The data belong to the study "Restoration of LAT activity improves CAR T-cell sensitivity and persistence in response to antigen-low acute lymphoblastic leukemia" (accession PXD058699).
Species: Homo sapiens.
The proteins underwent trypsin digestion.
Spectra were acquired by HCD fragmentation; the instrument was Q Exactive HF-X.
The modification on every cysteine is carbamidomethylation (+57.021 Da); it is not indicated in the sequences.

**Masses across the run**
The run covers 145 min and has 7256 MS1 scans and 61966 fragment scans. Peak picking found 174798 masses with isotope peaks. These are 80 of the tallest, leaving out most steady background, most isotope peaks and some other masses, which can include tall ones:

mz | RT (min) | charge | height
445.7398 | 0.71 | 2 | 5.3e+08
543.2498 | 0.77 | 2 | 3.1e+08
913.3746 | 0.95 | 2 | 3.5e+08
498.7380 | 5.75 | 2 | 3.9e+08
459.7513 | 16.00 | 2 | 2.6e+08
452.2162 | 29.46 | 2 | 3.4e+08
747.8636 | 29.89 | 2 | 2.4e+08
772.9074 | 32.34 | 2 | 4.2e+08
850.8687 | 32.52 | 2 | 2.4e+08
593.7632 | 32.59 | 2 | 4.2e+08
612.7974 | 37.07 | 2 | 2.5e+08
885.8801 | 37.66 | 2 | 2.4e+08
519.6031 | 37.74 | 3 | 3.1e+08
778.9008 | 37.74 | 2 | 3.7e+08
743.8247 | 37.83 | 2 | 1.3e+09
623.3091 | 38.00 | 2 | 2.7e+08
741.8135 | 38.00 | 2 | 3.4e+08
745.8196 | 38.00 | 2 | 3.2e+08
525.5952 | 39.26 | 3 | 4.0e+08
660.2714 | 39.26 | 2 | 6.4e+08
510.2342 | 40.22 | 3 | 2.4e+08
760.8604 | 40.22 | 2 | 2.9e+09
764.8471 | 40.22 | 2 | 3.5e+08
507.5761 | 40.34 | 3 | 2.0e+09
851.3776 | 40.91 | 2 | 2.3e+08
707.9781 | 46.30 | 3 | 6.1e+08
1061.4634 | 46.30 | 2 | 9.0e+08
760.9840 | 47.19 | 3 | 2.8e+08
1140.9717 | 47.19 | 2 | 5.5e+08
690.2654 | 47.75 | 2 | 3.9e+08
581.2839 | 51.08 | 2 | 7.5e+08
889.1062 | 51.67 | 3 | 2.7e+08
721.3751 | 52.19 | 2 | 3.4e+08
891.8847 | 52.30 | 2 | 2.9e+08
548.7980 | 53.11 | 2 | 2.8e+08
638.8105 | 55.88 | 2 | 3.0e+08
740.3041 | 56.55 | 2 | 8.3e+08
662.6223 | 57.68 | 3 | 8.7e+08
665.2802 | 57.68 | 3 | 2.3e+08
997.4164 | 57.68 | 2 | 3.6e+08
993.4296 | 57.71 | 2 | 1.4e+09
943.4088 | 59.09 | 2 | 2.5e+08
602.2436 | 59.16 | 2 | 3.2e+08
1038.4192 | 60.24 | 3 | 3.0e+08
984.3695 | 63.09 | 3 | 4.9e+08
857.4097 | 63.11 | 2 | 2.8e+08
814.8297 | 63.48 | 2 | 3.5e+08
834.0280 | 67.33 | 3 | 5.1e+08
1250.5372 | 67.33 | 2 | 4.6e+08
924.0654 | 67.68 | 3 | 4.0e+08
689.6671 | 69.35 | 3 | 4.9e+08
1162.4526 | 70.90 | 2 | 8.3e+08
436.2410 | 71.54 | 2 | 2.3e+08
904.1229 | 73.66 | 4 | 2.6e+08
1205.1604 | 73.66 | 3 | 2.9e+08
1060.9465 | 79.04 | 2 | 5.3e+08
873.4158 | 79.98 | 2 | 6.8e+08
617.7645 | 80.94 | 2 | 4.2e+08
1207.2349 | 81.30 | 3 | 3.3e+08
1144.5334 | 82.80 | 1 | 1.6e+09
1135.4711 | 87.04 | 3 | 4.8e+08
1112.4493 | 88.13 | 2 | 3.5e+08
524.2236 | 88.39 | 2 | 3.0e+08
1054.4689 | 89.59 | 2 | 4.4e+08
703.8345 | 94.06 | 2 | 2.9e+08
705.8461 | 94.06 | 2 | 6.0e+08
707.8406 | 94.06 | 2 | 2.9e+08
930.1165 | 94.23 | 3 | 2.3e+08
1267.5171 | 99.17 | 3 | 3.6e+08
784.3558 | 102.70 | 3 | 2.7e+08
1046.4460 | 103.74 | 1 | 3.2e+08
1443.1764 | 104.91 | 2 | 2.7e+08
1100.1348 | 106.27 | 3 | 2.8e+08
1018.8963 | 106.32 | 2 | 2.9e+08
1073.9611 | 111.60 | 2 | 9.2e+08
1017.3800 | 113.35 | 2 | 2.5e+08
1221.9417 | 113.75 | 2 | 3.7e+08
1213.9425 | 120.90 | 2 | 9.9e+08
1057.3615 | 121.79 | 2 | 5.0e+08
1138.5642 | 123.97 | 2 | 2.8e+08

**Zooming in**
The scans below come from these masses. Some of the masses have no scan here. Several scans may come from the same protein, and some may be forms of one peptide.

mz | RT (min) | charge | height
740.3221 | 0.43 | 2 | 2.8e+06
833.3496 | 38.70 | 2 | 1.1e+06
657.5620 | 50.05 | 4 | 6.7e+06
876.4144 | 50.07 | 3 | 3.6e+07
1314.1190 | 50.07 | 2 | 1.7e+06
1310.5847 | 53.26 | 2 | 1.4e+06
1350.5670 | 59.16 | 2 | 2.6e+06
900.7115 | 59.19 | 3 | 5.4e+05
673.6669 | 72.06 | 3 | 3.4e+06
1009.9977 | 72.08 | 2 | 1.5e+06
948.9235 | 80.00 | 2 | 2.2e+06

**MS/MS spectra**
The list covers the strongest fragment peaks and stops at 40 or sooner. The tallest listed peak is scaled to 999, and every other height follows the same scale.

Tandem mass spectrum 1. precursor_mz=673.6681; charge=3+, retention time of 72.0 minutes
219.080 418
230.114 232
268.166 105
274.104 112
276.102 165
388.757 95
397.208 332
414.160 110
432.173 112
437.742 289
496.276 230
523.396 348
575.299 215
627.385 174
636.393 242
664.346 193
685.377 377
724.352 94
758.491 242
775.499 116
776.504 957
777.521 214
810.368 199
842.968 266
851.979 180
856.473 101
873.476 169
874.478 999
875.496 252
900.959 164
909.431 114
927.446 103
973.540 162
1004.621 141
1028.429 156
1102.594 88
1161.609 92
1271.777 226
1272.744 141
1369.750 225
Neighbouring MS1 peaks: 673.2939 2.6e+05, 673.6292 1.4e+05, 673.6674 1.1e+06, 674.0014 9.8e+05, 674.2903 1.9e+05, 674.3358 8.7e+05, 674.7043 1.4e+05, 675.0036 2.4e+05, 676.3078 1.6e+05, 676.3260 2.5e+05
Match: SMGTGDTPGLEVPSS[Phospho]PLR[Label:13C(6)]K[Label:2H(4)]
Conf.: 0.85
Competing matches: SMGTGDTPGLEVPS[Phospho]SPLR[Label:13C(6)]K[Label:2H(4)], 0.05
Positional isomers that this scan does not fully resolve.
Source protein: Zinc finger C3HC-type protein 1 (ZC3HC1, Q86WB0)
Assignments (top candidate): 219.080 = b2, 268.166 = int(PGL), 274.104 = int(TGD), 276.102 = b3, 388.757 = y7-98^2, 397.208 = int(PGLE), 437.742 = y7^2, 496.276 = int(PGLEV), 523.396 = y4, 636.393 = y12-98^2, 685.377 = y12^2, 724.352 = int(PSS[Phospho]PLR[Label:13C(6)]), 776.504 = y7-98, 851.979 = y17-98^2, 856.473 = y7-18, 874.478 = y7, 900.959 = y17^2, 973.540 = y8, 1004.621 = y9-98, 1028.429 = b11-18, 1102.594 = y9, 1271.777 = y12-98, 1369.750 = y12

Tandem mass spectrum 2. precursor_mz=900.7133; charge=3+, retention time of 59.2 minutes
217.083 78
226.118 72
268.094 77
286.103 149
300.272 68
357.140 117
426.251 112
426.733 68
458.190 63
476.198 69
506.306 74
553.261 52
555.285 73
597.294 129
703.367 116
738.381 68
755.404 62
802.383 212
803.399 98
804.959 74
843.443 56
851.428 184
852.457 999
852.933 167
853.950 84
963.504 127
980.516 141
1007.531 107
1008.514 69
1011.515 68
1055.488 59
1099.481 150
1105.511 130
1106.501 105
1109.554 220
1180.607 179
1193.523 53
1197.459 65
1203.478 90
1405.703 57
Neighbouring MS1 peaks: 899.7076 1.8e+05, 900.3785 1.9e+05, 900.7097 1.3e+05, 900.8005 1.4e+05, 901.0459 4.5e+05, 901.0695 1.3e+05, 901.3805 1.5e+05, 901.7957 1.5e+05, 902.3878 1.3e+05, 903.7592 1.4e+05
Match: DTSATSQS[Phospho]VNGS[Phospho]PQAEQPSLESTSK[Label:2H(4)]
Conf.: 0.45
Competing matches: DTSATS[Phospho]QSVNGS[Phospho]PQAEQPSLESTSK[Label:2H(4)], 0.25; DTSATS[Phospho]QS[Phospho]VNGSPQAEQPSLESTSK[Label:2H(4)], 0.10
Positional isomers that this scan does not fully resolve.
Source protein: Zinc finger C3HC-type protein 1 (ZC3HC1, Q86WB0), if the peptide is right
Assignments (top candidate): 217.083 = b2, 226.118 = int(PQ), 286.103 = b3-18, 357.140 = b4-18, 426.251 = y4, 426.733 = y8^2, 458.190 = b5-18, 476.198 = b5, 555.285 = y5, 703.367 = y13^2, 738.381 = y7-17, 755.404 = y7, 852.457 = y8, 963.504 = y9-17, 980.516 = y9, 1109.554 = y10, 1180.607 = y11, 1193.523 = y23-98^2, 1197.459 = b12-98, 1405.703 = y13

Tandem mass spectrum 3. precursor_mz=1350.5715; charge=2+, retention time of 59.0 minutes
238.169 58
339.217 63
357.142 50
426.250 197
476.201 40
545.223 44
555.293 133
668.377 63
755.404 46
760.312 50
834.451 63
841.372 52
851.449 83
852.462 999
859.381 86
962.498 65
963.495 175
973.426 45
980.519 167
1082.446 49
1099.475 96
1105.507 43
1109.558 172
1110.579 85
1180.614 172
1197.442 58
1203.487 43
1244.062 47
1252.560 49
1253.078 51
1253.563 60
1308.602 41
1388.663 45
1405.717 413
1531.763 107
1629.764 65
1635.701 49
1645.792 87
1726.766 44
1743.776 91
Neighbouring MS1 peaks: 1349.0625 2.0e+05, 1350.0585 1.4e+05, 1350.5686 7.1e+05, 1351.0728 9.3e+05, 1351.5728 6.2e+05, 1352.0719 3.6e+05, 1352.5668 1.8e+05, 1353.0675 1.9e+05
Match: DTSATS[Phospho]QSVNGS[Phospho]PQAEQPSLESTSK[Label:2H(4)]
Conf.: 0.45
Competing matches: DTSATSQS[Phospho]VNGS[Phospho]PQAEQPSLESTSK[Label:2H(4)], 0.40; DTS[Phospho]ATSQSVNGS[Phospho]PQAEQPSLESTSK[Label:2H(4)], 0.05
Positional isomers that this scan does not fully resolve.
Source protein: Zinc finger C3HC-type protein 1 (ZC3HC1, Q86WB0)
Assignments (top candidate): 238.169 = y2, 339.217 = y3, 357.142 = b4-18, 426.250 = y4, 476.201 = b5, 545.223 = b6-98, 555.293 = y5, 668.377 = y6, 755.404 = y7, 760.312 = b8-98, 834.451 = y8-18, 852.462 = y8, 859.381 = b9-98, 962.498 = y9-18, 963.495 = y9-17, 973.426 = b10-98, 980.519 = y9, 1109.558 = y10, 1180.614 = y11, 1197.442 = b12-98, 1244.062 = y24-98^2, 1405.717 = y13, 1531.763 = y15-98, 1645.792 = y16-98, 1726.766 = y16-17, 1743.776 = y16

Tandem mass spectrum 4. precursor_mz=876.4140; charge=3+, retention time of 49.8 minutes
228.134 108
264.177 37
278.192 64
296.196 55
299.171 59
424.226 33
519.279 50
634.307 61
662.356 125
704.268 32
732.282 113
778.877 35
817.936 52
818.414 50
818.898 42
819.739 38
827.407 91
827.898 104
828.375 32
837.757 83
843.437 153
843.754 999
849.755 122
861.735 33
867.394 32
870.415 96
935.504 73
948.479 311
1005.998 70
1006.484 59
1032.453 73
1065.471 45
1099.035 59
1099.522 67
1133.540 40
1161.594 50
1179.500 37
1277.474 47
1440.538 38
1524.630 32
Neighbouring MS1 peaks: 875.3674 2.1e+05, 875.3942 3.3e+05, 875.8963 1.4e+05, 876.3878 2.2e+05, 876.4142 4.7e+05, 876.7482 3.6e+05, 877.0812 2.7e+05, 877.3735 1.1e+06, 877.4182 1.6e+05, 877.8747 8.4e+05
Match: TR[Label:13C(6)]S[Phospho]WDSSSPVDR[Label:13C(6)]PEPEAASPTTR[Label:13C(6)]
Conf.: 0.85
Source protein: Zinc finger C3HC-type protein 1 (ZC3HC1, Q86WB0)
Assignments: 264.177 = b2, 519.279 = b4-98, 634.307 = b5-98, 662.356 = y12^2, 732.282 = b5, 817.936 = y15^2, 843.754 = precursor-98^3, 870.415 = precursor-18^3, 935.504 = y9, 948.479 = y18^2, 1005.998 = y19^2, 1065.471 = b19-18^2, 1099.035 = y20^2, 1133.540 = y21-98^2, 1161.594 = y11

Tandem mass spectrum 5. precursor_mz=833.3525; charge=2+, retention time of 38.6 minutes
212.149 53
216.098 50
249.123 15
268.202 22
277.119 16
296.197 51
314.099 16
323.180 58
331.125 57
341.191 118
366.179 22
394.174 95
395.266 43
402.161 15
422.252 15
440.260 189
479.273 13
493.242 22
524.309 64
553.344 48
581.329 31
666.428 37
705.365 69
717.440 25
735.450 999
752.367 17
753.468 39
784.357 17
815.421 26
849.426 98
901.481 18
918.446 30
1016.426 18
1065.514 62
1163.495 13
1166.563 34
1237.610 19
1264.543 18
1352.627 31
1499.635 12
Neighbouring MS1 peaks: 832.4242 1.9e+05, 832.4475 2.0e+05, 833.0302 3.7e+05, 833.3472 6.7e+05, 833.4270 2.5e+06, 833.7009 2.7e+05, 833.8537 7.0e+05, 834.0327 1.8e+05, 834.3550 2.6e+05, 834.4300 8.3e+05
Match: SQDATFS[Phospho]PGSEQAEK[Label:2H(4)]
Conf.: 0.99
Source protein: Zinc finger C3HC-type protein 1 (ZC3HC1, Q86WB0)
Assignments: 216.098 = b2, 314.099 = b3-17, 331.125 = b3, 402.161 = b4, 479.273 = y4, 752.367 = y7, 784.357 = precursor-98^2, 849.426 = y8, 918.446 = y9-98, 1016.426 = y9, 1065.514 = y10-98, 1163.495 = y10, 1166.563 = y11-98, 1237.610 = y12-98, 1264.543 = y11, 1352.627 = y13-98

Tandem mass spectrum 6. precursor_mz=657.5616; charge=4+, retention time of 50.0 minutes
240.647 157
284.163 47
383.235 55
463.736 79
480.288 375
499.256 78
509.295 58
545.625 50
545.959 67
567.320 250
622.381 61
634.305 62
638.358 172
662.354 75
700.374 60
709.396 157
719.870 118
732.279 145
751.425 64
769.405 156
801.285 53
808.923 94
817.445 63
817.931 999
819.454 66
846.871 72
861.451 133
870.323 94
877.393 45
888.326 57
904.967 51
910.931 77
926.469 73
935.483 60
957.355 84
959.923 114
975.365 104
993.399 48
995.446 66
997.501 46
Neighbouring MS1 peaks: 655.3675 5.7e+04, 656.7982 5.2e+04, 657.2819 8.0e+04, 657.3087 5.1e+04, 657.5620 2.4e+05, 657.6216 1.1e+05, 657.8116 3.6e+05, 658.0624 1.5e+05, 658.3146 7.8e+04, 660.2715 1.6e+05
Same neutral mass as scan 4, at another charge and at about the same time. Recurring here: that scan's b5, y9, y12^2 and y15^2.
Match: TR[Label:13C(6)]S[Phospho]WDSSSPVDR[Label:13C(6)]PEPEAASPTTR[Label:13C(6)]
Conf.: 0.80
Competing matches: T[Phospho]R[Label:13C(6)]SWDSSSPVDR[Label:13C(6)]PEPEAASPTTR[Label:13C(6)], 0.20
Positional isomers that this scan does not fully resolve.
Source protein: Zinc finger C3HC-type protein 1 (ZC3HC1, Q86WB0)
Assignments (top candidate): 240.647 = y4^2, 284.163 = y5^2, 383.235 = y3, 480.288 = y4, 545.625 = y15^3, 545.959 = y15^3 M+1, 567.320 = y5, 634.305 = b5-98, 638.358 = y6, 662.354 = y12^2, 700.374 = int(PVDR[Label:13C(6)]PE), 709.396 = y7, 719.870 = y13^2, 732.279 = b5, 769.405 = y14^2, 808.923 = y15-18^2, 817.931 = y15^2, 846.871 = b14^2, 861.451 = y16^2, 888.326 = b7-18, 904.967 = y17^2, 910.931 = b16-98^2, 935.483 = y9, 959.923 = b16^2, 975.365 = b8-18, 995.446 = b17^2

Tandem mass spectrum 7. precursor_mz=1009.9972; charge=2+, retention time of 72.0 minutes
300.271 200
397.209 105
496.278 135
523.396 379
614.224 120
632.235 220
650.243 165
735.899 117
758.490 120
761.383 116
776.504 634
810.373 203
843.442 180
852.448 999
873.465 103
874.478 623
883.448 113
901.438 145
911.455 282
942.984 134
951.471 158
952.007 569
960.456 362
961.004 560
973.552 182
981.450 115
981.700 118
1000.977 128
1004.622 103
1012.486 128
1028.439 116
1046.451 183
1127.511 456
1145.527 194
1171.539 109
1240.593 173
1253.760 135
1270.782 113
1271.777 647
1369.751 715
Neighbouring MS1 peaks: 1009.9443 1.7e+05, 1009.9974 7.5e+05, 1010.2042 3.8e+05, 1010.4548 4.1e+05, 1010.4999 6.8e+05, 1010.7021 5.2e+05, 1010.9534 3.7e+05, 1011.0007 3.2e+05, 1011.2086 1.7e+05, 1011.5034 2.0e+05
Same neutral mass as scan 1, in a different charge state and at about the same time. Shared peaks include that scan's y4, y7, y8 and y12.
Match: SMGTGDTPGLEVPSS[Phospho]PLR[Label:13C(6)]K[Label:2H(4)]
Conf.: 0.80
Competing matches: SMGTGDTPGLEVPS[Phospho]SPLR[Label:13C(6)]K[Label:2H(4)], 0.10
Positional isomers that this scan does not fully resolve.
Source protein: Zinc finger C3HC-type protein 1 (ZC3HC1, Q86WB0)
Assignments (top candidate): 397.209 = int(PGLE), 496.278 = int(PGLEV), 523.396 = y4, 632.235 = b7-18, 650.243 = b7, 735.899 = y13^2, 776.504 = y7-98, 874.478 = y7, 961.004 = precursor-98^2, 973.552 = y8, 1000.977 = precursor-18^2, 1004.622 = y9-98, 1028.439 = b11-18, 1046.451 = b11, 1127.511 = b12-18, 1145.527 = b12, 1271.777 = y12-98, 1369.751 = y12

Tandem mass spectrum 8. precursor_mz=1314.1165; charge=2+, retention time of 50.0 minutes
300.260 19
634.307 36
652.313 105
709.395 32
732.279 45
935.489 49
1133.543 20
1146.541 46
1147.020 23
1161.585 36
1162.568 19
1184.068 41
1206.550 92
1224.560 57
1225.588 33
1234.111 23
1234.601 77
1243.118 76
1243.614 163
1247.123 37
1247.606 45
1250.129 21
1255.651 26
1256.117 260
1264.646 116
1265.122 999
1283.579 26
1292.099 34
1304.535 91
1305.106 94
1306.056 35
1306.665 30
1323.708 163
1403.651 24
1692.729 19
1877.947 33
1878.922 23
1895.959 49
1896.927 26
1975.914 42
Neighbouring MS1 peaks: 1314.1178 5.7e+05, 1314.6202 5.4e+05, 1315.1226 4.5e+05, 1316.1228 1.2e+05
Same neutral mass as scan 4, in a different charge state and at about the same time. Recurring here: that scan's b5, y9 and y11.
Match: TR[Label:13C(6)]S[Phospho]WDSSSPVDR[Label:13C(6)]PEPEAASPTTR[Label:13C(6)]
Conf.: 0.65
Competing matches: TR[Label:13C(6)]SWDSSS[Phospho]PVDR[Label:13C(6)]PEPEAASPTTR[Label:13C(6)], 0.10; TR[Label:13C(6)]SWDS[Phospho]SSPVDR[Label:13C(6)]PEPEAASPTTR[Label:13C(6)], 0.05
Positional isomers that this scan does not fully resolve.
Source protein: Zinc finger C3HC-type protein 1 (ZC3HC1, Q86WB0), if the peptide is right
Assignments (top candidate): 634.307 = b5-98, 709.395 = y7, 732.279 = b5, 935.489 = y9, 1133.543 = y21-98^2, 1161.585 = y11, 1206.550 = b11-98, 1265.122 = precursor-98^2, 1304.535 = b11, 1305.106 = precursor-18^2, 1306.665 = y12-17, 1323.708 = y12, 1692.729 = b14, 1877.947 = y18-18, 1878.922 = y18-17, 1895.959 = y18

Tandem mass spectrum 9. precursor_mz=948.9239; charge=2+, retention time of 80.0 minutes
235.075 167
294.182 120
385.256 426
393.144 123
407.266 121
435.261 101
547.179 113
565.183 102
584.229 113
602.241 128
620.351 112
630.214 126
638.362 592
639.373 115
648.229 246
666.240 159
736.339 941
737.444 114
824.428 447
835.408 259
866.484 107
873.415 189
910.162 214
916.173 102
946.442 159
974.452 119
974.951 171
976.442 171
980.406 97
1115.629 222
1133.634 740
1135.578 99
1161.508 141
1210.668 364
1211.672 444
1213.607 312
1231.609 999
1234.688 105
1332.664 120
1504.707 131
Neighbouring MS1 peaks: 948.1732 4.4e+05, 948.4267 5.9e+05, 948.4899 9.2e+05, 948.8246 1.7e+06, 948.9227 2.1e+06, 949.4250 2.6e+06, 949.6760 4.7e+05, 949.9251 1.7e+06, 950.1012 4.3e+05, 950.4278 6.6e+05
Match: SM[Oxidation]GTGDTPGLEVPSS[Phospho]PLR
Conf.: 0.80
Competing matches: SM[Oxidation]GTGDTPGLEVPS[Phospho]SPLR, 0.10
Positional isomers that this scan does not fully resolve.
Source protein: Zinc finger C3HC-type protein 1 (ZC3HC1, Q86WB0)
Assignments (top candidate): 235.075 = b2, 385.256 = y3, 393.144 = b4, 547.179 = b6-18, 602.241 = b7-64, 638.362 = y6-98, 648.229 = b7-18, 666.240 = b7, 736.339 = y6, 835.408 = y7, 946.442 = y8-18, 1133.634 = y11-98, 1161.508 = b12, 1213.607 = y11-18, 1231.609 = y11, 1234.688 = y12-98, 1332.664 = y12, 1504.707 = y14

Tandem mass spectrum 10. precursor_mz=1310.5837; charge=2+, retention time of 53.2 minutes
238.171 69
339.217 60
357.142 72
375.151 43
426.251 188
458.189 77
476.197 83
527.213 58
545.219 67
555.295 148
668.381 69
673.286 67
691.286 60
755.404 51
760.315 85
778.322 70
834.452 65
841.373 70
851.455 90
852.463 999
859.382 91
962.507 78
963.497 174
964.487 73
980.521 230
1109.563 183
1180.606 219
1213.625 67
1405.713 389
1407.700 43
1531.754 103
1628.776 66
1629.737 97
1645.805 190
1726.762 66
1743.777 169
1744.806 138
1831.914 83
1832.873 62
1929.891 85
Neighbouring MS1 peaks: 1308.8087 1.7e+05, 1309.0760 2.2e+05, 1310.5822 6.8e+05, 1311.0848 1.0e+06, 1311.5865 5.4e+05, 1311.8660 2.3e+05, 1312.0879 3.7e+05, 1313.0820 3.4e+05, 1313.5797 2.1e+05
Match: DTSATSQSVNGS[Phospho]PQAEQPSLESTSK[Label:2H(4)]
Conf.: 0.99
Source protein: Zinc finger C3HC-type protein 1 (ZC3HC1, Q86WB0)
Assignments: 238.171 = y2, 339.217 = y3, 357.142 = b4-18, 375.151 = b4, 426.251 = y4, 458.189 = b5-18, 476.197 = b5, 545.219 = b6-18, 555.295 = y5, 668.381 = y6, 673.286 = b7-18, 691.286 = b7, 755.404 = y7, 760.315 = b8-18, 778.322 = b8, 834.452 = y8-18, 852.463 = y8, 859.382 = b9-18, 962.507 = y9-18, 963.497 = y9-17, 980.521 = y9, 1109.563 = y10, 1180.606 = y11, 1405.713 = y13, 1531.754 = y15-98, 1629.737 = y15, 1645.805 = y16-98, 1726.762 = y16-17, 1743.777 = y16, 1831.914 = y18-98, 1929.891 = y18

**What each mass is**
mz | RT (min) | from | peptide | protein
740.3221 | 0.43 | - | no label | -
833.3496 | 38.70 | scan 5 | SQDATFS[Phospho]PGSEQAEK[Label:2H(4)] | ZC3HC1
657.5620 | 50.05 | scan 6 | TR[Label:13C(6)]S[Phospho]WDSSSPVDR[Label:13C(6)]PEPEAASPTTR[Label:13C(6)] (site uncertain) | ZC3HC1
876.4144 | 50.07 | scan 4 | TR[Label:13C(6)]S[Phospho]WDSSSPVDR[Label:13C(6)]PEPEAASPTTR[Label:13C(6)] | ZC3HC1
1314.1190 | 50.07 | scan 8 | TR[Label:13C(6)]S[Phospho]WDSSSPVDR[Label:13C(6)]PEPEAASPTTR[Label:13C(6)] (uncertain) | ZC3HC1, if the peptide is right
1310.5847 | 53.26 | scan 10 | DTSATSQSVNGS[Phospho]PQAEQPSLESTSK[Label:2H(4)] | ZC3HC1
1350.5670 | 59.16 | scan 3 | DTSATS[Phospho]QSVNGS[Phospho]PQAEQPSLESTSK[Label:2H(4)] (site uncertain) | ZC3HC1
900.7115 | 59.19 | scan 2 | DTSATSQS[Phospho]VNGS[Phospho]PQAEQPSLESTSK[Label:2H(4)] (only a guess) | ZC3HC1, if the peptide is right
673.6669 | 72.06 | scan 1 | SMGTGDTPGLEVPSS[Phospho]PLR[Label:13C(6)]K[Label:2H(4)] (site uncertain) | ZC3HC1
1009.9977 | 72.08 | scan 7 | SMGTGDTPGLEVPSS[Phospho]PLR[Label:13C(6)]K[Label:2H(4)] (site uncertain) | ZC3HC1
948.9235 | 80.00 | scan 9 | SM[Oxidation]GTGDTPGLEVPSS[Phospho]PLR (site uncertain) | ZC3HC1

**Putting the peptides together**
- Scans 1, 3, 4, 5, 6, 7, 9 and 10: 5 peptides of Zinc finger C3HC-type protein 1 (ZC3HC1, Q86WB0). These scans cover residues 51-75, 329-343, 352-374 and 381-399 of its 502 residues. Scans 2 and 8 may belong here too.